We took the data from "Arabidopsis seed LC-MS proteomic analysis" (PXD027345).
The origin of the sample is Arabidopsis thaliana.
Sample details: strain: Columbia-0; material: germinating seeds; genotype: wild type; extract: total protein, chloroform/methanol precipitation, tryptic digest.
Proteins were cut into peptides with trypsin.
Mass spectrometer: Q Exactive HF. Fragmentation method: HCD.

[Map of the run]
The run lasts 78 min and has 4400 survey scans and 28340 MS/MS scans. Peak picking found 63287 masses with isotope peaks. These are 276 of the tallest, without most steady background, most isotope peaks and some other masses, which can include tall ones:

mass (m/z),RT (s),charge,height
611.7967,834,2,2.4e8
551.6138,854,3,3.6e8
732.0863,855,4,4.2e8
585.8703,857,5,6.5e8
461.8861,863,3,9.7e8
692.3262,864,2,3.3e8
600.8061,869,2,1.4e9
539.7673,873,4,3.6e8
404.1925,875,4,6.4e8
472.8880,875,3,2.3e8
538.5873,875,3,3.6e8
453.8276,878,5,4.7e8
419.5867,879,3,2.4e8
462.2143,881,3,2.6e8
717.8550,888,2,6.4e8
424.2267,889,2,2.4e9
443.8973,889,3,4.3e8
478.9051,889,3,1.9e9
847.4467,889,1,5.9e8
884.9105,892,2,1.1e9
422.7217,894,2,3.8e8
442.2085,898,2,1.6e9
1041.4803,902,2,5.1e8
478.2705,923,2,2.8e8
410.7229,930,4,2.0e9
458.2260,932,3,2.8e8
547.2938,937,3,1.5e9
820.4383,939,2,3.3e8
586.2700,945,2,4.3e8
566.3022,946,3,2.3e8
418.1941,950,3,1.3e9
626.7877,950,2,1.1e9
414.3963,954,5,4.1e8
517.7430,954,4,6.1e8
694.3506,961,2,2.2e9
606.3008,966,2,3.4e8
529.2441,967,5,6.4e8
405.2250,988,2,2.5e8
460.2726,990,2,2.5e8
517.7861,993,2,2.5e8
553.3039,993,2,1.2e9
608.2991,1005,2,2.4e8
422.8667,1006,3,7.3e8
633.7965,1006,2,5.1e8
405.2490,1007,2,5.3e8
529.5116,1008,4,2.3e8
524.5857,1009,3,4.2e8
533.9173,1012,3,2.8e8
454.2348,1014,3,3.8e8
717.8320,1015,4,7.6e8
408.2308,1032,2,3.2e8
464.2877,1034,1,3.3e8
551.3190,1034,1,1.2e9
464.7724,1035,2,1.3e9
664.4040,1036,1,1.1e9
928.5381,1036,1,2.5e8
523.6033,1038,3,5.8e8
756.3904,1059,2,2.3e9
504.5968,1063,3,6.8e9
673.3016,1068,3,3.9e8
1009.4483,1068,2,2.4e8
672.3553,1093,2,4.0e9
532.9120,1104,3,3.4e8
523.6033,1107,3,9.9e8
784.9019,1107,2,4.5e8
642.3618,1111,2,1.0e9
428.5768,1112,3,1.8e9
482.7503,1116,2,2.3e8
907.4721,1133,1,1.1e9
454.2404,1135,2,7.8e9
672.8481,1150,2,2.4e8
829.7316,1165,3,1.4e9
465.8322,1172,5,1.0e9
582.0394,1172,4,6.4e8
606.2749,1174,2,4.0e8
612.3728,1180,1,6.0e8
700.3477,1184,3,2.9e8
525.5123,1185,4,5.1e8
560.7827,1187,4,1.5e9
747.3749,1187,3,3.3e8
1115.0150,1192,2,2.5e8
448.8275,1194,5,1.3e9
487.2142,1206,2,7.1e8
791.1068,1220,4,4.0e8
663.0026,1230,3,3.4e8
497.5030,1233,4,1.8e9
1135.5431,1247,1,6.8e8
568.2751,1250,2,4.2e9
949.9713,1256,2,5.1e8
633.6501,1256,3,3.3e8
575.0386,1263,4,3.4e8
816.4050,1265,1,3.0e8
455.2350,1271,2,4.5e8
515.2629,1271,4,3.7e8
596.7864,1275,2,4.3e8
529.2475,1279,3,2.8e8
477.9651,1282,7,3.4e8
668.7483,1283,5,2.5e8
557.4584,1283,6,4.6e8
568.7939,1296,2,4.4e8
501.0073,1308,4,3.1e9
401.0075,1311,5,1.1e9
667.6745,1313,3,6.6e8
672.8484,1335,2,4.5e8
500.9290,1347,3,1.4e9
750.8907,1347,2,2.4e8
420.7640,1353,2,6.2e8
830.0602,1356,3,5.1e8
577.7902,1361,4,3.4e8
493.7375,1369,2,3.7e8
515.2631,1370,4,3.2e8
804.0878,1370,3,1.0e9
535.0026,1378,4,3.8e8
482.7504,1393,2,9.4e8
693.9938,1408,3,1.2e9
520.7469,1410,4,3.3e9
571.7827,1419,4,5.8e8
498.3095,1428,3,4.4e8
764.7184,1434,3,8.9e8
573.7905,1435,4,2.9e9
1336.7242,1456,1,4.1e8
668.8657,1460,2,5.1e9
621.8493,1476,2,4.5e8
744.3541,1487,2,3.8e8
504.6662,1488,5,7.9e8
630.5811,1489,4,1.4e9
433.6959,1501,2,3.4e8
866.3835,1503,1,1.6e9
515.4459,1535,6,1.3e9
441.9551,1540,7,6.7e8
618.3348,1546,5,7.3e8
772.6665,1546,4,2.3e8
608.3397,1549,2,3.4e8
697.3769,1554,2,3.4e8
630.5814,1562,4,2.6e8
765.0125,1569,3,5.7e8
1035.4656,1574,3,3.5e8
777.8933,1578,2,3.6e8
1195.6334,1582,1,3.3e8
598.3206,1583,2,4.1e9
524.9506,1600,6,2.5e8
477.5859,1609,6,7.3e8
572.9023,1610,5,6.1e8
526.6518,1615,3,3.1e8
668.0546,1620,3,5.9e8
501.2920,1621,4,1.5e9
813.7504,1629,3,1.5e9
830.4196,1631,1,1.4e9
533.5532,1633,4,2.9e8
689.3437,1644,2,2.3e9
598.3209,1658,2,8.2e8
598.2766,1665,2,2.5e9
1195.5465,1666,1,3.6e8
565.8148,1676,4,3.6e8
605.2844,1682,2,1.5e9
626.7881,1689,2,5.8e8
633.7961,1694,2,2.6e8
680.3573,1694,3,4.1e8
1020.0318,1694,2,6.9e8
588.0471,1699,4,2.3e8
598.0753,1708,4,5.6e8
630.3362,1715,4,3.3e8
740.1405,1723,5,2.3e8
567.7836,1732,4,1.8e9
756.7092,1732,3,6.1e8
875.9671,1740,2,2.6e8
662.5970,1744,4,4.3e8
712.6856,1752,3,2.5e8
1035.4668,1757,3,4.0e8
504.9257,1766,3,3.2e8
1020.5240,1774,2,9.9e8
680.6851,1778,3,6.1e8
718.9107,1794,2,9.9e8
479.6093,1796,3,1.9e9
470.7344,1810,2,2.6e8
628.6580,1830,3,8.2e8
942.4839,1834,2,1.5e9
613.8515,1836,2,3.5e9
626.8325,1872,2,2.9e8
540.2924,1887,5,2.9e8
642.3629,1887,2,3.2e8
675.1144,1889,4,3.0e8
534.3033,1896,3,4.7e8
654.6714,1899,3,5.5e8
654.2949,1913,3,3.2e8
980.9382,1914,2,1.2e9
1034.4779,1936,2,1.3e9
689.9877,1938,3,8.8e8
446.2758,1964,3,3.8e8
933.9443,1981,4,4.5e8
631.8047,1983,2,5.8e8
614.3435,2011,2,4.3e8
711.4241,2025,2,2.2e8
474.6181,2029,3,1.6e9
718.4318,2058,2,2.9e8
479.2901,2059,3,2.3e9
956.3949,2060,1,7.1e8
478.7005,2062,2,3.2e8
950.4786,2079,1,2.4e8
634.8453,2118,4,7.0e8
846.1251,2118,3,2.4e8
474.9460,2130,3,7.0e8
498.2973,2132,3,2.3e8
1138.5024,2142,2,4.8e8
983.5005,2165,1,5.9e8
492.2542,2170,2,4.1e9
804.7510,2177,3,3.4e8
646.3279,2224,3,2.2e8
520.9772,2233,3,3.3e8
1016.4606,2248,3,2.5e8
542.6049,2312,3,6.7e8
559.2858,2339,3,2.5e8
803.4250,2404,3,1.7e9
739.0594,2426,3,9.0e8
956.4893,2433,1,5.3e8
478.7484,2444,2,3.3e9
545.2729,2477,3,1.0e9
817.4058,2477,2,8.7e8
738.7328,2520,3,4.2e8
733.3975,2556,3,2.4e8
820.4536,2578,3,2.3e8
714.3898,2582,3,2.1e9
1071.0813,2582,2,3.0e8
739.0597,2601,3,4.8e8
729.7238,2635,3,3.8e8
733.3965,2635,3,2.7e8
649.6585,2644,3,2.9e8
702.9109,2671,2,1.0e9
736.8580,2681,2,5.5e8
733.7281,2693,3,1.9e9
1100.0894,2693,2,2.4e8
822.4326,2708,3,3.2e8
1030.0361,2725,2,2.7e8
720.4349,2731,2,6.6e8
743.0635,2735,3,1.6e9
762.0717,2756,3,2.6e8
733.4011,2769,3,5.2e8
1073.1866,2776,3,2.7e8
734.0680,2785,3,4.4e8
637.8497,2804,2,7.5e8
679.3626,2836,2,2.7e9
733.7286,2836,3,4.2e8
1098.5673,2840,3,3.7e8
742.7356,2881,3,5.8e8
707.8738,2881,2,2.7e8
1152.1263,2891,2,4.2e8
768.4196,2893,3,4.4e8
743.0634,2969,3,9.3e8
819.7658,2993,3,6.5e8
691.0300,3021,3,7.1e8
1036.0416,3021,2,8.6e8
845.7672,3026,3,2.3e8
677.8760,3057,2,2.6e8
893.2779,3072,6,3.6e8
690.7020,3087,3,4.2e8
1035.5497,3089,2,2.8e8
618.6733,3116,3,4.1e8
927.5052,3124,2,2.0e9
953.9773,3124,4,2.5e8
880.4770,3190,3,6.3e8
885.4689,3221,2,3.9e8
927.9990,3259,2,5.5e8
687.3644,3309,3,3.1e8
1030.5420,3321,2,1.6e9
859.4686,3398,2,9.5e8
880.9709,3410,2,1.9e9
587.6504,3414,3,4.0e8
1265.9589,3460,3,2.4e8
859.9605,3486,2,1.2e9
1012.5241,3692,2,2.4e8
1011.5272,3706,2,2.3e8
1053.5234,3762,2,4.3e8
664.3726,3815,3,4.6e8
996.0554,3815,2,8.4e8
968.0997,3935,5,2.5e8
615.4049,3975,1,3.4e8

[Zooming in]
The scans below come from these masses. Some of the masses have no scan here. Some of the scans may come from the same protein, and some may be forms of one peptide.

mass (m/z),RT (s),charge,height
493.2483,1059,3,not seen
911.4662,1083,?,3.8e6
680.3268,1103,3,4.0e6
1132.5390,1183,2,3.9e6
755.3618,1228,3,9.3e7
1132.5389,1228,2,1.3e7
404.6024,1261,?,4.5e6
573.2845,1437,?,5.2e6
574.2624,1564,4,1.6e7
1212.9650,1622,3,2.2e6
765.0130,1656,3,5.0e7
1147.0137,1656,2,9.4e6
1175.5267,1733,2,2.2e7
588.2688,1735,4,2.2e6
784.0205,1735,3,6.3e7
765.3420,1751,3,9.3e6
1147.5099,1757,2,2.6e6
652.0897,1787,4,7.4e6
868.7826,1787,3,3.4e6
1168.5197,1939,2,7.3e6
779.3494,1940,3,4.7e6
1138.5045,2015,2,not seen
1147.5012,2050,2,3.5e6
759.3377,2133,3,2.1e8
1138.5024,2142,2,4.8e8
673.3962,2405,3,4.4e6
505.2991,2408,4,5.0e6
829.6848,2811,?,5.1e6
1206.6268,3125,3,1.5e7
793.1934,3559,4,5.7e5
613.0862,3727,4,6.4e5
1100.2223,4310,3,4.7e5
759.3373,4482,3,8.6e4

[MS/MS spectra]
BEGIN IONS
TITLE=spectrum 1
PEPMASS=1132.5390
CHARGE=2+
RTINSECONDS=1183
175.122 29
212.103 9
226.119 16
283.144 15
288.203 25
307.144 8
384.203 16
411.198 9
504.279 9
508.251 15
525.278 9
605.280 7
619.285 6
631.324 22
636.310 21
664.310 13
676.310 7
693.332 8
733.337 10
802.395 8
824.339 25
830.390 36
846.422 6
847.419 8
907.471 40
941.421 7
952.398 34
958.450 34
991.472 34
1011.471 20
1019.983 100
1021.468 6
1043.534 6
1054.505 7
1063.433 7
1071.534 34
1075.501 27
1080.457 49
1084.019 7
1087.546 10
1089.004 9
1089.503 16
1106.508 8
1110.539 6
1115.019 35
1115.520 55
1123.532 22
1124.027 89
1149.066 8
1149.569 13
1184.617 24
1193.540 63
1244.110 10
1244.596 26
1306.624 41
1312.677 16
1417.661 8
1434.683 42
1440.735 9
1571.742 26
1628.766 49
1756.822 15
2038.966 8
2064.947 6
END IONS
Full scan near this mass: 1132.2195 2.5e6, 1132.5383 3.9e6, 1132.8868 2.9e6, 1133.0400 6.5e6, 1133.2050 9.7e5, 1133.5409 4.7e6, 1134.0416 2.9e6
Fragment assignments:
175.122 → y1 +R
288.203 → y2 +L
504.279 → y4 +SE
664.310 → y5 +C(+57.02)
824.339 → y6 +C(+57.02)
952.398 → y7 +Q
1080.457 → y8 +Q
1193.540 → y9 +L
1306.624 → y10 +I
1434.683 → y11 +Q
1571.742 → y12 +H
1628.766 → y13 +G
1756.822 → y14 +Q
991.472 → y16(2+) +PQ
2038.966 → y17 +G
1019.983 → y17(2+)
1084.019 → y18(2+) +Q
226.119 → b2 +PQ
508.251 → b5 +GPQ
636.310 → b6 +Q
693.332 → b7 +G
830.390 → b8 +H
958.450 → b9 +Q
1071.534 → b10 +I
1184.617 → b11 +L
1312.677 → b12 +Q
1440.735 → b13 +Q
1063.433 → y8-17
1417.661 → y11-17
1011.471 → y17-17(2+)
1075.501 → y18-17(2+)
619.285 → b6-17
676.310 → b7-17
941.421 → b9-17
1054.505 → b10-17
802.395 → a8
1043.534 → a10
1123.532 → precursor-18(2+)
1124.027 → precursor-17(2+)
411.198 → internal QGPQ
Peptide matches: {"PQGPQQGHQILQQC(+57.02)C(+57.02)SELR": 0.99}
From: 2S seed storage protein 2 (AT2S2, P15458)

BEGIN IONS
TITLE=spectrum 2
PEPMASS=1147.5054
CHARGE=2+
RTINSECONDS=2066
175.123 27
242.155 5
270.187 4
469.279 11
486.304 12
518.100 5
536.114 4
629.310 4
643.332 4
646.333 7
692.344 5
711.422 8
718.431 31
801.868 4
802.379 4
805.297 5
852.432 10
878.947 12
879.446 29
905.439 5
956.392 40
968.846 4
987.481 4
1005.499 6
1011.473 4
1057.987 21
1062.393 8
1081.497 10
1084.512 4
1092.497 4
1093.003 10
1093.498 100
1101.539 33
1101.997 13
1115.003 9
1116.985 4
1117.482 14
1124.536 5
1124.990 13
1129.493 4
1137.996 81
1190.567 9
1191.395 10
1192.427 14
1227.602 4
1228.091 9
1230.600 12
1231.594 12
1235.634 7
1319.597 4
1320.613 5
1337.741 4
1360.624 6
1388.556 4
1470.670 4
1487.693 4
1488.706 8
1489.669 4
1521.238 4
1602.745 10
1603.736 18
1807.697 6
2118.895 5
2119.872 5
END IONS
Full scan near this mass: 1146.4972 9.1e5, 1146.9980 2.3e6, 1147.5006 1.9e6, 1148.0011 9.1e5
Fragment assignments:
486.304 → y4
646.333 → y5 +C(+57.02)
905.439 → y7 +C(+57.02)V
1101.539 → y9 +PV
1230.600 → y10 +E
1487.693 → y12 +QE
878.947 → y14(2+) +LR
1807.697 → b14
2118.895 → b17 +PTL
469.279 → y4-17
629.310 → y5-17
987.481 → y8-17
1084.512 → y9-17
1470.670 → y12-17
1057.987 → y17-18(2+)
1137.996 → precursor-18(2+)
879.446 → y14(2+)+i
1231.594 → y10+i
1488.706 → y12+i
Peptide matches: {"C(+57.02)C(+57.02)SELRQEEPVC(+57.02)VC(+57.02)PTLR as its M+1 isotope": 0.35, "C(+57.02)C(+57.02)SELRQ(+0.98)EEPVC(+57.02)VC(+57.02)PTLR": 0.35}
A deamidated peptide is hard to tell from a heavier isotope of the unmodified one.
From: 2S seed storage protein 2 (AT2S2, P15458) (or a close relative), if the peptide is right

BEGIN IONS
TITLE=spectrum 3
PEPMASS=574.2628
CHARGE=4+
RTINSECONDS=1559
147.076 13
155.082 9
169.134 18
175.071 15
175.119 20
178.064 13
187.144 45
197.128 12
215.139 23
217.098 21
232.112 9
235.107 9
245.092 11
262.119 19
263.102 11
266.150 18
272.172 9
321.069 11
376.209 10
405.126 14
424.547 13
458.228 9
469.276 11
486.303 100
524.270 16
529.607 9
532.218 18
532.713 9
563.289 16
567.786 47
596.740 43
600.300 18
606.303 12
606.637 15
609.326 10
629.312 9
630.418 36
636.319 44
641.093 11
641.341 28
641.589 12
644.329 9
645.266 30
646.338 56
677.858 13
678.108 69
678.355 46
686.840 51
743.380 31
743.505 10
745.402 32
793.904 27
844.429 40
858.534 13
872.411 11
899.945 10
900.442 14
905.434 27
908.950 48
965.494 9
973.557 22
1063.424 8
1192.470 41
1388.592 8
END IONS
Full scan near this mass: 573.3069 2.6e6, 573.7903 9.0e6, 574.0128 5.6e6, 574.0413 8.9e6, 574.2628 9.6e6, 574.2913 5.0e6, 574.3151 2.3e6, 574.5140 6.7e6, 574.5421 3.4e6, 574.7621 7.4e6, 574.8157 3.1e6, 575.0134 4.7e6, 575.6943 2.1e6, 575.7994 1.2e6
Fragment assignments:
175.119 → y1 +R
486.303 → y4 +PTL
646.338 → y5 +C(+57.02)
745.402 → y6 +V
905.434 → y7 +C(+57.02)
629.312 → y15(3+)
321.069 → b2 +C(+57.02)C(+57.02)
1063.424 → b8
532.218 → b8(2+)
1192.470 → b9 +E
596.740 → b9(2+)
645.266 → b10(2+) +P
1388.592 → b11 +V
469.276 → y4-17
Peptide matches: {"C(+57.02)C(+57.02)SELRQEEPVC(+57.02)VC(+57.02)PTLR as its M+1 isotope": 0.99}
From: 2S seed storage protein 2 (AT2S2, P15458) (or a close relative)

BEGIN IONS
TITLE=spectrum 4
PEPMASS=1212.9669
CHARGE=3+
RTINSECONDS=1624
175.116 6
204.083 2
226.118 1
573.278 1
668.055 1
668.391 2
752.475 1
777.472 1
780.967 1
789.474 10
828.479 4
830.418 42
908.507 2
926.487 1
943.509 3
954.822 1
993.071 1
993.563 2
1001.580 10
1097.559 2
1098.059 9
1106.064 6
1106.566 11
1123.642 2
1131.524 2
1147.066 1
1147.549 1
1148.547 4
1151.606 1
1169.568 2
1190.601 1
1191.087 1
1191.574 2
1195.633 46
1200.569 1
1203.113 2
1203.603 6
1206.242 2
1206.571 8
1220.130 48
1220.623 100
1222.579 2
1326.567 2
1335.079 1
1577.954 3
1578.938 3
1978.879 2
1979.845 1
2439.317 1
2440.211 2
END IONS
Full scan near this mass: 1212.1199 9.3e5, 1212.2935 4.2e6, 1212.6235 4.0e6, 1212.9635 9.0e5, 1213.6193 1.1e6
Fragment assignments: none
Peptide matches: no peptide assigned

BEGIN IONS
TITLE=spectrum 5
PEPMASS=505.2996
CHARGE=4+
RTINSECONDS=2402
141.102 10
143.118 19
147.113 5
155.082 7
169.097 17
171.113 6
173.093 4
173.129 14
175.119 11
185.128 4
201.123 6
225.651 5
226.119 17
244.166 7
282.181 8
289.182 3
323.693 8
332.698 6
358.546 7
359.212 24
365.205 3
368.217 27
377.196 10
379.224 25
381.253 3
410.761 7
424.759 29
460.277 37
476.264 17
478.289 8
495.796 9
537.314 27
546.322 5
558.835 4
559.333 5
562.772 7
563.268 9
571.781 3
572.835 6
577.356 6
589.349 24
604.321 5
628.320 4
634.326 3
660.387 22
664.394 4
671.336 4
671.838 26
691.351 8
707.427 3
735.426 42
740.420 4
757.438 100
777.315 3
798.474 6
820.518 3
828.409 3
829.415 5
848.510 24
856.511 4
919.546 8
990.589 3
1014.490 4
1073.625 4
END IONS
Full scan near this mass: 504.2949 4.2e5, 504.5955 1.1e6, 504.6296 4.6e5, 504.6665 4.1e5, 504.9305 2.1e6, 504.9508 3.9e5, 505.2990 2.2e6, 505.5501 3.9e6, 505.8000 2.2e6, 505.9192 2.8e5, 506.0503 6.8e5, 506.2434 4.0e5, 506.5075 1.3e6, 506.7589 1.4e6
Fragment assignments:
175.119 → y1 +R
377.196 → y3 +MA
476.264 → y4 +V
589.349 → y5 +L
660.387 → y6 +A
757.438 → y7 +P
379.224 → y7(2+)
856.511 → y8 +V
365.205 → b3 +RHA
478.289 → b4 +I
577.356 → b5 +V
289.182 → b5(2+)
664.394 → b6 +S
332.698 → b6(2+)
735.426 → b7 +A
368.217 → b7(2+)
848.510 → b8 +I
424.759 → b8(2+)
919.546 → b9 +A
460.277 → b9(2+)
990.589 → b10 +A
495.796 → b10(2+)
546.322 → b11(2+) +T
740.420 → y7-17
323.693 → b6-18(2+)
359.212 → b7-18(2+)
1073.625 → b11-18
537.314 → b11-18(2+)
572.835 → b12-18(2+)
707.427 → a7
820.518 → a8
141.102 → internal PA-28
143.118 → internal AV-28
155.082 → internal AT-18
169.097 → internal PA
171.113 → internal AV
173.093 → internal AT
185.128 → internal AI
282.181 → internal PAL
381.253 → internal VPAL
Peptide matches: {"RHAIVSAIAATAVPALVMAR": 0.99}
From: Large ribosomal subunit protein uL4y (RPL4D, P49691) (or a close relative)

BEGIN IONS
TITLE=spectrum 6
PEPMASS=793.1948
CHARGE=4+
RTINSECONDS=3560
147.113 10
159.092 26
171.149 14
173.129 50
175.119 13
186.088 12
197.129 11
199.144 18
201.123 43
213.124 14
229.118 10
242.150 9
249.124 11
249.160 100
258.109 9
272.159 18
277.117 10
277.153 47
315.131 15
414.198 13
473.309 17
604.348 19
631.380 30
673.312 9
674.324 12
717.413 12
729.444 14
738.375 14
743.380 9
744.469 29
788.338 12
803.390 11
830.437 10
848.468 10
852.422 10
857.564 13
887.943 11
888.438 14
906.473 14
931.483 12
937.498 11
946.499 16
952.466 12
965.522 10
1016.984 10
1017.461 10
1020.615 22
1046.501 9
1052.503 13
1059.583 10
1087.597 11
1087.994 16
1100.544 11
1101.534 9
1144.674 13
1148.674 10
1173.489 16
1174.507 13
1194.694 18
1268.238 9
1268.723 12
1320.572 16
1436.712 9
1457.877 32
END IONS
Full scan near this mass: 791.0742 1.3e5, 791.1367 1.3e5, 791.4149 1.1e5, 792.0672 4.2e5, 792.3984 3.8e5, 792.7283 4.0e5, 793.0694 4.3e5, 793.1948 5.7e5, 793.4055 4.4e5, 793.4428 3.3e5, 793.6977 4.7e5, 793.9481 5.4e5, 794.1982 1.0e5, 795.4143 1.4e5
Fragment assignments:
147.113 → y1 +K
473.309 → y4 +PTK
631.380 → y6 +GT
744.469 → y7 +L
857.564 → y8 +L
1020.615 → y9 +Y
1148.674 → y10 +Q
1457.877 → y13 +PVI
729.444 → y13(2+)
1194.694 → y21(2+)
1268.238 → y22(2+) +F
277.153 → b2 +YL
249.160 → a2
242.150 → internal LAG
258.109 → internal AGE
Peptide matches: {"YLAGETFTLTDLHHIPVIQYLLGTPTKK": 0.90}
From: Glutathione S-transferase F3 (GSTF3, Q9SLM6)

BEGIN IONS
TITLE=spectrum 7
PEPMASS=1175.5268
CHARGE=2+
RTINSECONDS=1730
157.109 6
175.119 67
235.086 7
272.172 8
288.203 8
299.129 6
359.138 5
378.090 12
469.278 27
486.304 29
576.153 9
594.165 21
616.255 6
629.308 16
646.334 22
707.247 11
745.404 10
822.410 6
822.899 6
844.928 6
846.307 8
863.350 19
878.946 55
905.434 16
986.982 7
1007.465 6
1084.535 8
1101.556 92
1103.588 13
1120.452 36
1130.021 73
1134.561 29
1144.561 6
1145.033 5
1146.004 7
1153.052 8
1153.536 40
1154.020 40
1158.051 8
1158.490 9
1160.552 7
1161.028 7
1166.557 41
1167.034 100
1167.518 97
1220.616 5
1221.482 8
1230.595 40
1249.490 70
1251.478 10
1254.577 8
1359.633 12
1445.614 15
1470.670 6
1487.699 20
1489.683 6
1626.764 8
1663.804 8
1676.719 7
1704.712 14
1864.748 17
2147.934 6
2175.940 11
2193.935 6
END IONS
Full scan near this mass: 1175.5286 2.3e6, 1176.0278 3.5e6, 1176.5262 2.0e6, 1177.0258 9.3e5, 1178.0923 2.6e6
Fragment assignments:
175.119 → y1 +R
288.203 → y2 +L
486.304 → y4 +PT
646.334 → y5 +C(+57.02)
745.404 → y6 +V
905.434 → y7 +C(+57.02)
1101.556 → y9 +PV
1230.595 → y10 +E
1359.633 → y11 +E
1487.699 → y12 +Q
822.410 → y13(2+) +R
878.946 → y14(2+) +L
986.982 → y16(2+) +SE
378.090 → b2 +(+57.02)-C(+57.02)C(+57.02)
594.165 → b4 +SE
707.247 → b5 +L
863.350 → b6 +R
1120.452 → b8 +QE
1249.490 → b9 +E
1445.614 → b11 +PV
1704.712 → b13 +C(+57.02)V
1864.748 → b14 +C(+57.02)
2175.940 → b17 +PTL
157.109 → y1-18
469.278 → y4-17
629.308 → y5-17
1084.535 → y9-17
1470.670 → y12-17
1626.764 → y13-17
576.153 → b4-18
1676.719 → a13
2147.934 → a17
359.138 → internal C(+57.02)PT
616.255 → internal PVC(+57.02)VC(+57.02)
Peptide matches: {"(+57.02)-C(+57.02)C(+57.02)SELRQEEPVC(+57.02)VC(+57.02)PTLR": 0.90}
From: 2S seed storage protein 2 (AT2S2, P15458) (or a close relative)

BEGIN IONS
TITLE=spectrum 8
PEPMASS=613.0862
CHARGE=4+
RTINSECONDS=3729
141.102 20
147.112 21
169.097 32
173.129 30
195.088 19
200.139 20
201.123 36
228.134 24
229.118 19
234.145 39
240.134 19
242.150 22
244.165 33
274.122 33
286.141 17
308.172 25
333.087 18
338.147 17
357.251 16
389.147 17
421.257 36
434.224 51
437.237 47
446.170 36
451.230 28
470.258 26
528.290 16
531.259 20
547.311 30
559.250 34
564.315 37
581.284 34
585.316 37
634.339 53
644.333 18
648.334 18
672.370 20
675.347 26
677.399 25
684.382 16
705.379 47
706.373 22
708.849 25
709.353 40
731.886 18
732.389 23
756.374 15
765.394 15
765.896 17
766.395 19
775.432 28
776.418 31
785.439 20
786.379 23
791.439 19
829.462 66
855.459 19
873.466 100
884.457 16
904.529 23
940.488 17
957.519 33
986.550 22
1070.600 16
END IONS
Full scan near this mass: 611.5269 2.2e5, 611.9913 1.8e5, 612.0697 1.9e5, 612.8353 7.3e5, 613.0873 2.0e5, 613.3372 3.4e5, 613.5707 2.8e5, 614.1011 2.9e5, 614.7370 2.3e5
Fragment assignments:
147.112 → y1 +K
234.145 → y2 +S
434.224 → y4 +AE
547.311 → y5 +L
634.339 → y6 +S
705.379 → y7 +A
776.418 → y8 +A
873.466 → y9 +P
437.237 → y9(2+)
986.550 → y10 +I
775.432 → y15(2+)
274.122 → b2 +IC(+57.02)
389.147 → b3 +D
446.170 → b4 +G
559.250 → b5 +I
786.379 → b7 +LN
675.347 → b12(2+)
731.886 → b13(2+) +L
855.459 → y9-18
531.259 → a5
240.134 → internal PAA
286.141 → internal DGI
333.087 → internal C(+57.02)DG
338.147 → internal EAH
451.230 → internal LEAH
470.258 → internal NLLE
732.389 → b13(2+)+i
Peptide matches: {"IC(+57.02)DGILNLLEAHLIPAASLAESK as its M+1 isotope": 0.90}
From: 14-3-3-like protein GF14 upsilon (GRF5, P42645)

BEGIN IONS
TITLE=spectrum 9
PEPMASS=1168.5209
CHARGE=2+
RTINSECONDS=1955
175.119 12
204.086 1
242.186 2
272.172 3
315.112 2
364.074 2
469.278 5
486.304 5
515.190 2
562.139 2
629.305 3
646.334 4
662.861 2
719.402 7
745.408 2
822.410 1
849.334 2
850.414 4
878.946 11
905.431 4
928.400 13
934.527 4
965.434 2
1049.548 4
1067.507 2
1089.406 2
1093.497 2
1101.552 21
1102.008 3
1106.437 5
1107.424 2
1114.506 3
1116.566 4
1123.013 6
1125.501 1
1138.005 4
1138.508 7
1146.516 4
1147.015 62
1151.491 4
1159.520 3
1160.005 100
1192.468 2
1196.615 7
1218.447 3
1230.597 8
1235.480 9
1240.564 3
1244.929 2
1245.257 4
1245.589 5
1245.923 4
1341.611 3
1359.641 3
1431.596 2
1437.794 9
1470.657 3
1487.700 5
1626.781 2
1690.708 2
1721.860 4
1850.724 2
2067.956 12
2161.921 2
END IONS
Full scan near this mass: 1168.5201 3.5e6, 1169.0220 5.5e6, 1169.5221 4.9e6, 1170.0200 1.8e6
Compared with scan 7, this peptide measures about 14.01 Da lighter. Recurring here: that scan's y6, y7, y9, y10, y11, y12, y13(2+) and y14(2+). Shifted by that mass: scan 7's b2 to 364.074, b6 to 849.334, b8 to 1106.437, b9 to 1235.480, b11 to 1431.596.
Fragment assignments:
175.119 → y1 +R
486.304 → y4 +PTL
646.334 → y5 +C(+57.02)
745.408 → y6 +V
905.431 → y7 +C(+57.02)
1101.552 → y9 +PV
1230.597 → y10 +E
1359.641 → y11 +E
1487.700 → y12 +Q
822.410 → y13(2+) +R
878.946 → y14(2+) +L
364.074 → b2 +(+43.01)-C(+57.02)C(+57.02)
849.334 → b6
1106.437 → b8 +QE
1235.480 → b9 +E
1431.596 → b11 +PV
1690.708 → b13 +C(+57.02)V
1850.724 → b14 +C(+57.02)
2161.921 → b17 +PTL
469.278 → y4-17
629.305 → y5-17
1626.781 → y13-17
562.139 → b4-18
1089.406 → b8-17
1218.447 → b9-17
1159.520 → precursor-18(2+)
1160.005 → precursor-17(2+)
Peptide matches: {"(+43.01)-C(+57.02)C(+57.02)SELRQEEPVC(+57.02)VC(+57.02)PTLR": 0.90}
From: 2S seed storage protein 2 (AT2S2, P15458) (or a close relative)

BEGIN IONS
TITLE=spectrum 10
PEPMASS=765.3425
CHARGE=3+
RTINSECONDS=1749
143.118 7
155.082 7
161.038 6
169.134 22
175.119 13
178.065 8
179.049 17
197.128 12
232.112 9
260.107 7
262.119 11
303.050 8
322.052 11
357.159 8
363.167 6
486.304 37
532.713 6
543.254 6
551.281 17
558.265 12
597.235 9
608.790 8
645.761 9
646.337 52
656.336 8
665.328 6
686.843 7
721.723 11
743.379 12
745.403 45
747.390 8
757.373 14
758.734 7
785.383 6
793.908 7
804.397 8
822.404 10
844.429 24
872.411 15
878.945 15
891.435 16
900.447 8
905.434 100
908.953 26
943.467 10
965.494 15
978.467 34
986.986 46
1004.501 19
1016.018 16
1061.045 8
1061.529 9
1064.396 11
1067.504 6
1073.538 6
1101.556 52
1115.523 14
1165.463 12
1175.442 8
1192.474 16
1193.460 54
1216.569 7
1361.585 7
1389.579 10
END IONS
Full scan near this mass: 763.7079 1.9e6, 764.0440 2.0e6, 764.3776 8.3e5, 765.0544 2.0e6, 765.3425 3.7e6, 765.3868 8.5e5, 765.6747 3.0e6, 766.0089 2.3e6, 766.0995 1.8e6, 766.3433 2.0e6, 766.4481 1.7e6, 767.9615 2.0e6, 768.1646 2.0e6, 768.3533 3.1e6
Fragment assignments:
175.119 → y1 +R
486.304 → y4 +PTL
646.337 → y5 +C(+57.02)
745.403 → y6 +V
905.434 → y7 +C(+57.02)
1004.501 → y8 +V
1101.556 → y9 +P
551.281 → y9(2+)
822.404 → y13(2+)
878.945 → y14(2+) +L
943.467 → y15(2+) +E
986.986 → y16(2+) +S
1192.474 → b9
978.467 → y16-17(2+)
1175.442 → b9-17
169.134 → internal PV-28
197.128 → internal PV
232.112 → internal VC(+57.02)-28
260.107 → internal VC(+57.02)
357.159 → internal PVC(+57.02)
543.254 → internal RQEE
Peptide matches: {"C(+57.02)C(+57.02)SELRQEEPVC(+57.02)VC(+57.02)PTLR as its M+1 isotope": 0.20, "C(+57.02)C(+57.02)SELRQ(+0.98)EEPVC(+57.02)VC(+57.02)PTLR": 0.05}
From: 2S seed storage protein 2 (AT2S2, P15458) (or a close relative), if the peptide is right

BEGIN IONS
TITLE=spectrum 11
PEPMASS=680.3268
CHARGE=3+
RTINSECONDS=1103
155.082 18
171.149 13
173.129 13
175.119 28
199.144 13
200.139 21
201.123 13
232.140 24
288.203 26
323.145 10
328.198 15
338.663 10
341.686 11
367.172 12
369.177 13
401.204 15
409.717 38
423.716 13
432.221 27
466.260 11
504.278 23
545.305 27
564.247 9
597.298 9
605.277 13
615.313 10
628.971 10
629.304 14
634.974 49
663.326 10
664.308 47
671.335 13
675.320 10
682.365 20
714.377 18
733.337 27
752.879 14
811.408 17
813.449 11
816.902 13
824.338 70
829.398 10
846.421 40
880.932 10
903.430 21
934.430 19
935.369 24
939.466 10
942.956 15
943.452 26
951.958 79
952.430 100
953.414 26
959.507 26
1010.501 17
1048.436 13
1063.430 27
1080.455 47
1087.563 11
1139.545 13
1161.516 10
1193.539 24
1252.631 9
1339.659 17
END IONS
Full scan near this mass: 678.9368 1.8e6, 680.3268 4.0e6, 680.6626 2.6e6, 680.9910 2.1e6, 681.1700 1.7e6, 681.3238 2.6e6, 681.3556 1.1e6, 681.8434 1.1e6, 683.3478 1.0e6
Relative to scan 1, the neutral mass is about 225.10 Da lighter. The peaks in common include that scan's y1, y2, y4, y5, y6, y8 and y9. Moved by the same mass: that scan's b8 to 605.277 (b6 here), b9 to 733.337 (b7 here), b10 to 846.421 (b8 here), b11 to 959.507 (b9 here), b12 to 1087.563 (b10 here).
Fragment assignments:
175.119 → y1 +R
288.203 → y2 +L
504.278 → y4 +SE
664.308 → y5 +C(+57.02)
824.338 → y6 +C(+57.02)
1080.455 → y8 +QQ
1193.539 → y9 +L
155.082 → b2 +GP
605.277 → b6
733.337 → b7 +Q
367.172 → b7(2+)
846.421 → b8 +I
423.716 → b8(2+)
959.507 → b9 +L
1087.563 → b10 +Q
935.369 → y7-17
1063.430 → y8-17
934.430 → y15-17(2+)
829.398 → b8-17
323.145 → internal QGH
Peptide matches: {"GPQQGHQILQQC(+57.02)C(+57.02)SELR": 0.99}
From: 2S seed storage protein 2 (AT2S2, P15458)

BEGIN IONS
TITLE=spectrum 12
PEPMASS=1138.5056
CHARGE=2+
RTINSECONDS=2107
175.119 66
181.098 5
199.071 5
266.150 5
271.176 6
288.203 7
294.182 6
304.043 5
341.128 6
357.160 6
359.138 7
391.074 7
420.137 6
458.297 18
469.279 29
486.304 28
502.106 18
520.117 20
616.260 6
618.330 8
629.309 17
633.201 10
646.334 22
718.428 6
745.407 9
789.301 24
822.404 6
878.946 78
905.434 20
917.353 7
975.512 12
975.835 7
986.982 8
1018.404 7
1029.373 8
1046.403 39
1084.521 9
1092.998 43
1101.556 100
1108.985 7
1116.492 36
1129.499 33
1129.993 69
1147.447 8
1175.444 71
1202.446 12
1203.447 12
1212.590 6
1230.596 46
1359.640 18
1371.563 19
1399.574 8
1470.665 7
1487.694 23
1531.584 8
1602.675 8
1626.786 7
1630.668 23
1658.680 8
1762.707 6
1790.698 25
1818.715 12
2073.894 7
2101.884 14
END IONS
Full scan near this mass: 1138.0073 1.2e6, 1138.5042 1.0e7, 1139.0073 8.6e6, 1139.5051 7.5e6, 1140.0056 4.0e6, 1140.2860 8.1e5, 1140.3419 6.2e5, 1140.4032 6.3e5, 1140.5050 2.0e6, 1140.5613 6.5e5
Compared with scan 7, this peptide measures about 74.04 Da lighter. The peaks in common include that scan's y7, y9, y10, y11, y12, y13(2+), y14(2+) and y16(2+). Shifted by that mass: that scan's b2 to 304.043, b4 to 520.117, b5 to 633.201, b6 to 789.301, b8 to 1046.403.
Fragment assignments:
175.119 → y1 +R
288.203 → y2 +L
486.304 → y4 +PT
646.334 → y5 +C(+57.02)
745.407 → y6 +V
905.434 → y7 +C(+57.02)
1101.556 → y9 +PV
1230.596 → y10 +E
1359.640 → y11 +E
1487.694 → y12 +Q
822.404 → y13(2+) +R
878.946 → y14(2+) +L
986.982 → y16(2+) +SE
304.043 → b2 +C(+39.99)C(+57.02)
391.074 → b3 +S
520.117 → b4 +E
633.201 → b5 +L
789.301 → b6 +R
917.353 → b7 +Q
1046.403 → b8 +E
1175.444 → b9 +E
1371.563 → b11 +PV
1630.668 → b13 +C(+57.02)V
1790.698 → b14 +C(+57.02)
2101.884 → b17 +PTL
271.176 → y2-17
469.279 → y4-17
629.309 → y5-17
1084.521 → y9-17
1212.590 → y10-18
1470.665 → y12-17
1626.786 → y13-17
502.106 → b4-18
1029.373 → b8-17
1018.404 → a8
1147.447 → a9
1602.675 → a13
1762.707 → a14
2073.894 → a17
1129.499 → precursor-18(2+)
1129.993 → precursor-17(2+)
341.128 → internal C(+57.02)PT-18
357.160 → internal PVC(+57.02)
359.138 → internal C(+57.02)PT
420.137 → internal C(+57.02)VC(+57.02)
616.260 → internal PVC(+57.02)VC(+57.02)
Peptide matches: {"C(+39.99)C(+57.02)SELRQEEPVC(+57.02)VC(+57.02)PTLR": 0.90}
From: 2S seed storage protein 2 (AT2S2, P15458) (or a close relative)

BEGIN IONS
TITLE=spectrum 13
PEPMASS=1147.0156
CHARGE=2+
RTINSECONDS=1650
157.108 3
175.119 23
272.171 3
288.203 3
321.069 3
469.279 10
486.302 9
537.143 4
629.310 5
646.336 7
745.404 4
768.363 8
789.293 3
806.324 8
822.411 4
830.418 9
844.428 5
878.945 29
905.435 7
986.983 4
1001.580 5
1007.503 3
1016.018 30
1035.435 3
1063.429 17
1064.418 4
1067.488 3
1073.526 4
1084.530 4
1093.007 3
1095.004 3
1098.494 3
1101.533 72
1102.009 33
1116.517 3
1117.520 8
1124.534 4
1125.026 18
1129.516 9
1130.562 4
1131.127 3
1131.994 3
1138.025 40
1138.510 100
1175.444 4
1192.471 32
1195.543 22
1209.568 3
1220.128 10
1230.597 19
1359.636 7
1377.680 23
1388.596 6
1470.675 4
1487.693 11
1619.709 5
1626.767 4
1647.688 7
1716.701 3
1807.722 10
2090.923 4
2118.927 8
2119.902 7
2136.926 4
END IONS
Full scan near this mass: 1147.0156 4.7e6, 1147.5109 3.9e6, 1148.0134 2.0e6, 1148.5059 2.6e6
Compared with scan 7, the neutral mass is about 57.02 Da lighter. Recurring here: scan 7's y6, y7, y10, y11, y12, y13(2+), y14(2+) and y16(2+). Shifted by that mass: scan 7's b2 to 321.069, b4 to 537.143, b6 to 806.324, b8 to 1063.429, b9 to 1192.471.
Fragment assignments:
175.119 → y1 +R
288.203 → y2 +L
486.302 → y4 +PT
646.336 → y5 +C(+57.02)
745.404 → y6 +V
905.435 → y7 +C(+57.02)
1230.597 → y10 +EPV
1359.636 → y11 +E
1487.693 → y12 +Q
822.411 → y13(2+) +R
878.945 → y14(2+) +L
986.983 → y16(2+) +SE
321.069 → b2 +C(+57.02)C(+57.02)
537.143 → b4 +SE
806.324 → b6 +LR
1063.429 → b8 +QE
1192.471 → b9 +E
1388.596 → b11 +PV
1647.688 → b13 +C(+57.02)V
1807.722 → b14 +C(+57.02)
2118.927 → b17 +PTL
157.108 → y1-18
469.279 → y4-17
629.310 → y5-17
1084.530 → y9-17
1470.675 → y12-17
1626.767 → y13-17
789.293 → b6-17
1175.444 → b9-17
1035.435 → a8
2090.923 → a17
1138.510 → precursor-17(2+)
Peptide matches: {"C(+57.02)C(+57.02)SELRQEEPVC(+57.02)VC(+57.02)PTLR": 0.99}
From: 2S seed storage protein 2 (AT2S2, P15458) (or a close relative)

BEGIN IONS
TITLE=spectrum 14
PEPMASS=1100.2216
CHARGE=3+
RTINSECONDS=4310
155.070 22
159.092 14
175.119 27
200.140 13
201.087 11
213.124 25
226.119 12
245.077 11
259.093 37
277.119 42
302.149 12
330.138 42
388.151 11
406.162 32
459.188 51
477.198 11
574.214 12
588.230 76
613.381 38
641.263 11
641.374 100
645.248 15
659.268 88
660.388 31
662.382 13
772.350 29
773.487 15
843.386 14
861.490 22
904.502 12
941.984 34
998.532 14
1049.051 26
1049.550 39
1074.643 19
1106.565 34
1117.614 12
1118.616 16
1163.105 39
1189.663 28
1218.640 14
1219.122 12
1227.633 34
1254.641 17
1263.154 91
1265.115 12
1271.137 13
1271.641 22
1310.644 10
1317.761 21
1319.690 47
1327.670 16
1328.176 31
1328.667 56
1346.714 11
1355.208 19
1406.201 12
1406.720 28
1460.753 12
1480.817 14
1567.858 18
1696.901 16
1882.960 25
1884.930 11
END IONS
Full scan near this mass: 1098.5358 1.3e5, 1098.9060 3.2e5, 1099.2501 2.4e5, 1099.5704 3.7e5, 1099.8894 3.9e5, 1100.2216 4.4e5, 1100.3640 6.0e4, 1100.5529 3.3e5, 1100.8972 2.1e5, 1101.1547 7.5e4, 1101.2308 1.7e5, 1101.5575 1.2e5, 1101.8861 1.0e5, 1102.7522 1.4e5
Fragment assignments:
175.119 → y1 +R
660.388 → y5
1074.643 → y9
1189.663 → y10 +D
1317.761 → y11 +K
1480.817 → y12 +Y
1567.858 → y13 +S
1696.901 → y14 +E
1882.960 → y16 +GE
941.984 → y16(2+)
998.532 → y17(2+) +L
1049.051 → y18(2+) +T
1106.565 → y19(2+) +D
1163.105 → y20(2+) +L
1227.633 → y21(2+) +E
1271.137 → y22(2+) +S
1327.670 → y23(2+) +I
574.214 → b5
645.248 → b6 +A
1218.640 → y21-18(2+)
1219.122 → y21-17(2+)
302.149 → a3
1049.550 → y18(2+)+i
1271.641 → y22(2+)+i
1328.176 → y23(2+)+i
1328.667 → y23(2+)+2i
Peptide matches: {"(-17.03)-QAFDEAISELDTLGEESYKDSTLIMQLLR": 0.90}
From: 14-3-3-like protein GF14 upsilon (GRF5, P42645) (or a close relative)

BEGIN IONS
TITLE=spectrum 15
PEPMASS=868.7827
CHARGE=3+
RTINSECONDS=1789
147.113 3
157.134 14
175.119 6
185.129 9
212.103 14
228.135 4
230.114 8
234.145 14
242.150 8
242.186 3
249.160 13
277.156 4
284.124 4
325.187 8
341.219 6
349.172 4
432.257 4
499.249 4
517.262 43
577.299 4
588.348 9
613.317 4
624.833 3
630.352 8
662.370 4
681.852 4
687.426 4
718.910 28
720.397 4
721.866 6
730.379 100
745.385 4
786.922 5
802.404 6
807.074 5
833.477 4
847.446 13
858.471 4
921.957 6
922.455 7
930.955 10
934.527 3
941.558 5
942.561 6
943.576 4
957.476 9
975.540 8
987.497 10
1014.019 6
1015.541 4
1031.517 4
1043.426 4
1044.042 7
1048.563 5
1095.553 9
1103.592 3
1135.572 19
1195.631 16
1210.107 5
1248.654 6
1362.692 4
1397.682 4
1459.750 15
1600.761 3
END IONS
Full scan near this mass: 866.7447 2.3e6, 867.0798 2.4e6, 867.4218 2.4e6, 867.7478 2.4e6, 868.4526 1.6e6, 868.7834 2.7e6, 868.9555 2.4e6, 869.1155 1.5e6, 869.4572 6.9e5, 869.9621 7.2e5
Fragment assignments:
147.113 → y1 +K
234.145 → y2 +S
349.172 → y3 +D
517.262 → y5 +PA
630.352 → y6 +L
1015.541 → y10
921.957 → y16(2+)
957.476 → y17(2+) +A
1014.019 → y18(2+) +I
1095.553 → y19(2+) +Y
1210.107 → y21(2+) +TQ
807.074 → y21(3+)
185.129 → b2 +AI
577.299 → b5 +TQY
930.955 → b16(2+)
987.497 → b17(2+) +L
1044.042 → b18(2+) +L
499.249 → y5-18
613.317 → y6-17
721.866 → b12-18(2+)
157.134 → a2
284.124 → internal PAD
341.219 → internal NLL
922.455 → y16(2+)+i
Peptide matches: {"AITQYIAHRYENQGTNLLPADSK as its M+1 isotope": 0.99}
From: Glutathione S-transferase F3 (GSTF3, Q9SLM6)

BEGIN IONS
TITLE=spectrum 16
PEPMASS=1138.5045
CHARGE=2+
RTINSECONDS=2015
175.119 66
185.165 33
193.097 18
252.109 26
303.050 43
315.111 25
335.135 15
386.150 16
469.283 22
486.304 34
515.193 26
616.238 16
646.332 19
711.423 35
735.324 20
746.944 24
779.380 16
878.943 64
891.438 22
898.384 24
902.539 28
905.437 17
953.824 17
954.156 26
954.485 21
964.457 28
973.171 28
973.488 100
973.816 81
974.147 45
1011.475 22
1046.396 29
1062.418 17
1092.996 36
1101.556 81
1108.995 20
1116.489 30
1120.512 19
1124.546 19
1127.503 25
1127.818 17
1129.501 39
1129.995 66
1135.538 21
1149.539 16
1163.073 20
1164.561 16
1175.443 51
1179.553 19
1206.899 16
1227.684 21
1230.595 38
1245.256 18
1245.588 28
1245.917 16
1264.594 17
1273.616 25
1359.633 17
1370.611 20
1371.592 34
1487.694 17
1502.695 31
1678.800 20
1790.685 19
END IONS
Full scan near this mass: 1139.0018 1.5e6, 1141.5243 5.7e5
Fragment assignments: none
Peptide matches: unidentified

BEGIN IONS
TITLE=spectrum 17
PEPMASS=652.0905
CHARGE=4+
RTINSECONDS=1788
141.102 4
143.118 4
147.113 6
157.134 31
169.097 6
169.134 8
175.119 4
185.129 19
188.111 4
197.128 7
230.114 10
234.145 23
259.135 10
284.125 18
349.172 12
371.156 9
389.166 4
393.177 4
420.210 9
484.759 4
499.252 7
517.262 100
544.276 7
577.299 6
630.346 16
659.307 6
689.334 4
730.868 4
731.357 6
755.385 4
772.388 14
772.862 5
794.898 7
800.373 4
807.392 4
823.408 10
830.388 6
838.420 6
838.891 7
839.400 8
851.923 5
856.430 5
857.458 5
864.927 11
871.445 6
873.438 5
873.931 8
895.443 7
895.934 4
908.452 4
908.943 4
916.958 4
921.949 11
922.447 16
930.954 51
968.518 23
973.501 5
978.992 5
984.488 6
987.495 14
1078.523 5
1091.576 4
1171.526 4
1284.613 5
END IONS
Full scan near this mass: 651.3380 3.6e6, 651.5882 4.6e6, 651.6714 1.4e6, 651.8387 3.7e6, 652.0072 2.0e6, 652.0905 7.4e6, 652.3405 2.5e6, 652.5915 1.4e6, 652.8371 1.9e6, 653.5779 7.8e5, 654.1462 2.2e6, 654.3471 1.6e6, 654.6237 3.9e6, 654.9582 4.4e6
Fragment assignments:
147.113 → y1 +K
234.145 → y2 +S
349.172 → y3 +D
420.210 → y4 +A
517.262 → y5 +P
259.135 → y5(2+)
630.346 → y6 +L
185.129 → b2 +AI
577.299 → b5 +TQY
730.868 → b12(2+)
794.898 → b13(2+) +Q
823.408 → b14(2+) +G
873.931 → b15(2+) +T
930.954 → b16(2+) +N
987.495 → b17(2+) +L
499.252 → y5-18
864.927 → b15-18(2+)
922.447 → b16-17(2+)
157.134 → a2
141.102 → internal PA-28
169.097 → internal PA
230.114 → internal TQ
284.125 → internal PAD
371.156 → internal PADS
393.177 → internal TQY
Peptide matches: {"AITQYIAHRYENQGTNLLPADSK as its M+2 isotope": 0.99}
From: Glutathione S-transferase F3 (GSTF3, Q9SLM6)

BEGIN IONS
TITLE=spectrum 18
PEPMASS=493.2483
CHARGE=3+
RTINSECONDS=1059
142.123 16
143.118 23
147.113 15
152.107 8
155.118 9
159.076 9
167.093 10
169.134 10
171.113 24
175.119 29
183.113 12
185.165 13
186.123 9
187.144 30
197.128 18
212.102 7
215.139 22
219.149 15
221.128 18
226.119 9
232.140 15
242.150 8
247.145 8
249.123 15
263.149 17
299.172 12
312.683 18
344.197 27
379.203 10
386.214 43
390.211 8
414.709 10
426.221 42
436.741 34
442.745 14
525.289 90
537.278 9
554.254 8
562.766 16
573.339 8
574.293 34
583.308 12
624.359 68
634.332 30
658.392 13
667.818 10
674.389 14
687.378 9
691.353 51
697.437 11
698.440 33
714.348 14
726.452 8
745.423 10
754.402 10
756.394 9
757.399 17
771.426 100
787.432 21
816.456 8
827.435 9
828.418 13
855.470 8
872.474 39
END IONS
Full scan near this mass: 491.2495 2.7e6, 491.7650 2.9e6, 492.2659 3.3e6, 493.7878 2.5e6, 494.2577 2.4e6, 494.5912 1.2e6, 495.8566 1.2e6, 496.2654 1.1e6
Fragment assignments: none
Peptide matches: unidentified

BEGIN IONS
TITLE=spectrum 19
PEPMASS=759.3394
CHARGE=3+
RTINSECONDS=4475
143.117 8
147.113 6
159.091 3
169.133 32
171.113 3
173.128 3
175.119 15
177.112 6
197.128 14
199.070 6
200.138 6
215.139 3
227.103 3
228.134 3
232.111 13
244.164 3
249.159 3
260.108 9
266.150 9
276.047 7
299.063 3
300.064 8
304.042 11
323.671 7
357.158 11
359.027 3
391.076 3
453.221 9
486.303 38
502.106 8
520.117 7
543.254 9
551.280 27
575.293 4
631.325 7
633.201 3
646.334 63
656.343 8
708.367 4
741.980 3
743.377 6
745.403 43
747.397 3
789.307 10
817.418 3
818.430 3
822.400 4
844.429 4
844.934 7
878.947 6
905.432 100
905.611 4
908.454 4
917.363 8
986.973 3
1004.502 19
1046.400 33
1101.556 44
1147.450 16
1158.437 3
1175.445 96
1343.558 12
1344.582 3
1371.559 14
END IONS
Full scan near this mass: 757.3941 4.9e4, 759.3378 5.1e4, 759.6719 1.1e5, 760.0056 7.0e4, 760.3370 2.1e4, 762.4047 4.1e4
Fragment assignments: none
Peptide matches: no reliable match

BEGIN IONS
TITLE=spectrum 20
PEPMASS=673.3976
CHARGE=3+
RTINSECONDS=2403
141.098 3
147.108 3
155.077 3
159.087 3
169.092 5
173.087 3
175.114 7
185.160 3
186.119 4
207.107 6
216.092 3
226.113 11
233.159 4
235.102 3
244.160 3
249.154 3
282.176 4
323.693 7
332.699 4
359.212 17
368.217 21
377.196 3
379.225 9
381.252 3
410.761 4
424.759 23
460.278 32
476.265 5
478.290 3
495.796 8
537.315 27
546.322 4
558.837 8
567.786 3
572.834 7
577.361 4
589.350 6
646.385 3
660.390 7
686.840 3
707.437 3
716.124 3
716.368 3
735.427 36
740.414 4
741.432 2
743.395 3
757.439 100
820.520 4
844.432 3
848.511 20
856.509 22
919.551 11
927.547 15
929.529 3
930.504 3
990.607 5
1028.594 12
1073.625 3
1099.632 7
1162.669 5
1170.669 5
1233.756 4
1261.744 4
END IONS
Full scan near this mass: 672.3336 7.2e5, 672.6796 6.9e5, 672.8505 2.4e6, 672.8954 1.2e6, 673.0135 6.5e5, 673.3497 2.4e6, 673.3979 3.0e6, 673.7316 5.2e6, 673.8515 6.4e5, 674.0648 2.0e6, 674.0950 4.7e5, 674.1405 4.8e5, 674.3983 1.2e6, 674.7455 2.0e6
Same neutral mass as scan 5, in a different charge state and at about the same time. Recurring here: scan 5's b11(2+), y3, y4, y5, y6, y7, y7(2+) and y8.
Fragment assignments:
377.196 → y3 +MAR
476.265 → y4 +V
589.350 → y5 +L
660.390 → y6 +A
757.439 → y7 +P
379.225 → y7(2+)
856.509 → y8 +V
927.547 → y9 +A
1028.594 → y10 +T
1099.632 → y11 +A
1170.669 → y12 +A
478.290 → b4
577.361 → b5 +V
332.699 → b6(2+) +S
735.427 → b7 +A
368.217 → b7(2+)
848.511 → b8 +I
424.759 → b8(2+)
919.551 → b9 +A
460.278 → b9(2+)
495.796 → b10(2+) +A
546.322 → b11(2+) +T
1162.669 → b12 +A
1261.744 → b13 +V
740.414 → y7-17
646.385 → b6-18
323.693 → b6-18(2+)
359.212 → b7-18(2+)
1073.625 → b11-18
537.315 → b11-18(2+)
572.834 → b12-18(2+)
707.437 → a7
820.520 → a8
381.252 → internal VPAL
Peptide matches: {"RHAIVSAIAATAVPALVMAR": 0.99}
From: Large ribosomal subunit protein uL4y (RPL4D, P49691) (or a close relative)

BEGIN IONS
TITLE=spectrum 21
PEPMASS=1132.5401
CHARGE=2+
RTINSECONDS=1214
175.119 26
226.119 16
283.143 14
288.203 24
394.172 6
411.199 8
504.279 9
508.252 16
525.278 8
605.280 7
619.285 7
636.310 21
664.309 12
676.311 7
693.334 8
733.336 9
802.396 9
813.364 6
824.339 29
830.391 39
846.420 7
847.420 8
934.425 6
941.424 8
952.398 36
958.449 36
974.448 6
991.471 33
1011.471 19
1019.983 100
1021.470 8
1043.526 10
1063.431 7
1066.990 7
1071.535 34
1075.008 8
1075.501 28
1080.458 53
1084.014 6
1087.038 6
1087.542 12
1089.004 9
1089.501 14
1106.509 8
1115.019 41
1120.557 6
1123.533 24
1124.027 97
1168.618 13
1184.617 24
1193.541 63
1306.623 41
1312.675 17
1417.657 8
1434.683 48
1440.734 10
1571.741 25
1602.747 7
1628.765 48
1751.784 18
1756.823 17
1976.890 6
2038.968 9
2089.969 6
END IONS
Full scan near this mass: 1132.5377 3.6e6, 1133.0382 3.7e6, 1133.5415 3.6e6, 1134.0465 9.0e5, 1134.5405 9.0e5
The same precursor as scan 1. The peaks in common include scan 1's y11, y12, y13, y14, y16(2+), y17, y17(2+) and y18(2+).
Fragment assignments:
175.119 → y1 +R
288.203 → y2 +L
504.279 → y4 +SE
664.309 → y5 +C(+57.02)
824.339 → y6 +C(+57.02)
952.398 → y7 +Q
1080.458 → y8 +Q
1193.541 → y9 +L
1306.623 → y10 +I
1434.683 → y11 +Q
1571.741 → y12 +H
1628.765 → y13 +G
1756.823 → y14 +Q
991.471 → y16(2+) +PQ
2038.968 → y17 +G
1019.983 → y17(2+)
1084.014 → y18(2+) +Q
226.119 → b2 +PQ
283.143 → b3 +G
508.252 → b5 +PQ
636.310 → b6 +Q
693.334 → b7 +G
830.391 → b8 +H
958.449 → b9 +Q
1071.535 → b10 +I
1184.617 → b11 +L
1312.675 → b12 +Q
1440.734 → b13 +Q
2089.969 → b18
1063.431 → y8-17
1417.657 → y11-17
934.425 → y15-17(2+)
1011.471 → y17-17(2+)
1075.008 → y18-18(2+)
1075.501 → y18-17(2+)
619.285 → b6-17
676.311 → b7-17
813.364 → b8-17
941.424 → b9-17
802.396 → a8
1123.533 → precursor-18(2+)
1124.027 → precursor-17(2+)
411.199 → internal QGPQ
Peptide matches: {"PQGPQQGHQILQQC(+57.02)C(+57.02)SELR": 0.99}
From: 2S seed storage protein 2 (AT2S2, P15458)

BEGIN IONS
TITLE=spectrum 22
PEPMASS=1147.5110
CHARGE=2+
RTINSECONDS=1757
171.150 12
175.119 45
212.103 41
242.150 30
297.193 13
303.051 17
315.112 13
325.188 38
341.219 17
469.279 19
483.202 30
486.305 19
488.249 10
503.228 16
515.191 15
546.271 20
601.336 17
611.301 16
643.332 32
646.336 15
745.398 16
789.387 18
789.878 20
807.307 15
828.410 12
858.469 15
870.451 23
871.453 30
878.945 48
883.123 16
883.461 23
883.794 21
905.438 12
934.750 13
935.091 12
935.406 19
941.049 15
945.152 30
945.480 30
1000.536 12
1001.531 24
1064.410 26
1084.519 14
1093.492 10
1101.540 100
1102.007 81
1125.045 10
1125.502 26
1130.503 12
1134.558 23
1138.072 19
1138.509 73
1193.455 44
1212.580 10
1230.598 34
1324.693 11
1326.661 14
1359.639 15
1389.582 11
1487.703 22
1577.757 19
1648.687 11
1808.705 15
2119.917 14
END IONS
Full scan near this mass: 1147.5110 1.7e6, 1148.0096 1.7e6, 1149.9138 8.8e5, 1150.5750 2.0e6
Fragment assignments: none
Peptide matches: unidentified

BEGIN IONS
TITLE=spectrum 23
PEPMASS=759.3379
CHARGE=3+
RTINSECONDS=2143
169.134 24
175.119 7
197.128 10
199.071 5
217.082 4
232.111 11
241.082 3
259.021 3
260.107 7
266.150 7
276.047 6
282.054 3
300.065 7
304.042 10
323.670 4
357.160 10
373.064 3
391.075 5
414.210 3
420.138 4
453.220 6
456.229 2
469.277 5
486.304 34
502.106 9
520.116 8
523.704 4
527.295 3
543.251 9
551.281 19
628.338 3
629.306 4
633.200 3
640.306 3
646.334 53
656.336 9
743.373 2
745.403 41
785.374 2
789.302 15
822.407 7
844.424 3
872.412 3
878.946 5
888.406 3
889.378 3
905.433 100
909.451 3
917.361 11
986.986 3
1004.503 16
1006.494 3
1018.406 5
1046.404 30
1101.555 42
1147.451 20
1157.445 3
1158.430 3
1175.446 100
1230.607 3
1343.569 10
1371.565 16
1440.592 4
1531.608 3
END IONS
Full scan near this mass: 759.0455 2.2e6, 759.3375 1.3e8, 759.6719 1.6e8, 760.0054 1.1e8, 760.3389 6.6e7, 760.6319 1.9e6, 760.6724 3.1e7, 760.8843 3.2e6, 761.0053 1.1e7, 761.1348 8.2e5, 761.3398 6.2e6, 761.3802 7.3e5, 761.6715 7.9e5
Fragment assignments: none
Peptide matches: unknown

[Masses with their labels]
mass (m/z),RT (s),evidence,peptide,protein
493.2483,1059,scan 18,unknown,-
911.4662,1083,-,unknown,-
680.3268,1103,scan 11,GPQQGHQILQQC(+57.02)C(+57.02)SELR,AT2S2
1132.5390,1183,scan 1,PQGPQQGHQILQQC(+57.02)C(+57.02)SELR,AT2S2
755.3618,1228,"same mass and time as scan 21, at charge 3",PQGPQQGHQILQQC(+57.02)C(+57.02)SELR,AT2S2
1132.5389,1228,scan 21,PQGPQQGHQILQQC(+57.02)C(+57.02)SELR,AT2S2
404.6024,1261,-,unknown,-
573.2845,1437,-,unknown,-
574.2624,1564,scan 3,C(+57.02)C(+57.02)SELRQEEPVC(+57.02)VC(+57.02)PTLR as its M+1 isotope,AT2S2 (or a close relative)
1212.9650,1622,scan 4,unknown,-
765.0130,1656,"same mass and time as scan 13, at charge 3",C(+57.02)C(+57.02)SELRQEEPVC(+57.02)VC(+57.02)PTLR,AT2S2 (or a close relative)
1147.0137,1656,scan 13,C(+57.02)C(+57.02)SELRQEEPVC(+57.02)VC(+57.02)PTLR,AT2S2 (or a close relative)
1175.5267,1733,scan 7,(+57.02)-C(+57.02)C(+57.02)SELRQEEPVC(+57.02)VC(+57.02)PTLR,AT2S2 (or a close relative)
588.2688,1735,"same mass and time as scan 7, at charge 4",(+57.02)-C(+57.02)C(+57.02)SELRQEEPVC(+57.02)VC(+57.02)PTLR,AT2S2 (or a close relative)
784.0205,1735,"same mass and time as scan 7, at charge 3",(+57.02)-C(+57.02)C(+57.02)SELRQEEPVC(+57.02)VC(+57.02)PTLR,AT2S2 (or a close relative)
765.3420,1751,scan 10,C(+57.02)C(+57.02)SELRQEEPVC(+57.02)VC(+57.02)PTLR as its M+1 isotope (only a guess),"AT2S2 (or a close relative), if the peptide is right"
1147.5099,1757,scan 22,unknown,-
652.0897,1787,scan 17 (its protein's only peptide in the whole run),AITQYIAHRYENQGTNLLPADSK as its M+2 isotope,GSTF3 (rests on one peptide)
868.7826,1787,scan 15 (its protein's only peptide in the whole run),AITQYIAHRYENQGTNLLPADSK as its M+1 isotope,GSTF3 (rests on one peptide)
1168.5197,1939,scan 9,(+43.01)-C(+57.02)C(+57.02)SELRQEEPVC(+57.02)VC(+57.02)PTLR,AT2S2 (or a close relative)
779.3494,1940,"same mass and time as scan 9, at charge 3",(+43.01)-C(+57.02)C(+57.02)SELRQEEPVC(+57.02)VC(+57.02)PTLR,AT2S2 (or a close relative)
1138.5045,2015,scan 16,unknown,-
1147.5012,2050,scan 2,C(+57.02)C(+57.02)SELRQEEPVC(+57.02)VC(+57.02)PTLR as its M+1 isotope (only a guess),"AT2S2 (or a close relative), if the peptide is right"
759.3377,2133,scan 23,unknown,-
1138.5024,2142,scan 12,C(+39.99)C(+57.02)SELRQEEPVC(+57.02)VC(+57.02)PTLR,AT2S2 (or a close relative)
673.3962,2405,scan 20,RHAIVSAIAATAVPALVMAR,RPL4D (or a close relative)
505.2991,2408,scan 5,RHAIVSAIAATAVPALVMAR,RPL4D (or a close relative)
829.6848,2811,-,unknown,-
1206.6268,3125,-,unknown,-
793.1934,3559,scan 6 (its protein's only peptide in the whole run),YLAGETFTLTDLHHIPVIQYLLGTPTKK,GSTF3 (rests on one peptide)
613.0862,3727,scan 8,IC(+57.02)DGILNLLEAHLIPAASLAESK as its M+1 isotope,GRF5
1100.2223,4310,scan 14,(-17.03)-QAFDEAISELDTLGEESYKDSTLIMQLLR,GRF5 (or a close relative)
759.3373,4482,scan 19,unknown,-

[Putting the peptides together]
- Scans 1, 3, 7, 9, 11, 12, 13 and 21: 3 peptides of 2S seed storage protein 2 (AT2S2, P15458). These scans cover residues 89-119 of its 170 residues. 1 of the peptides could also come from a close relative. Scans 2 and 10 may belong here too.
- Scans 6, 15 and 17: 2 peptides of Glutathione S-transferase F3 (GSTF3, Q9SLM6). These scans cover residues 70-92 and 160-187 of its 212 residues.
- Scans 8 and 14: 2 peptides of 14-3-3-like protein GF14 upsilon (GRF5, P42645). These scans cover residues 101-123 and 202-230 of its 268 residues. 1 of the peptides could also come from a close relative.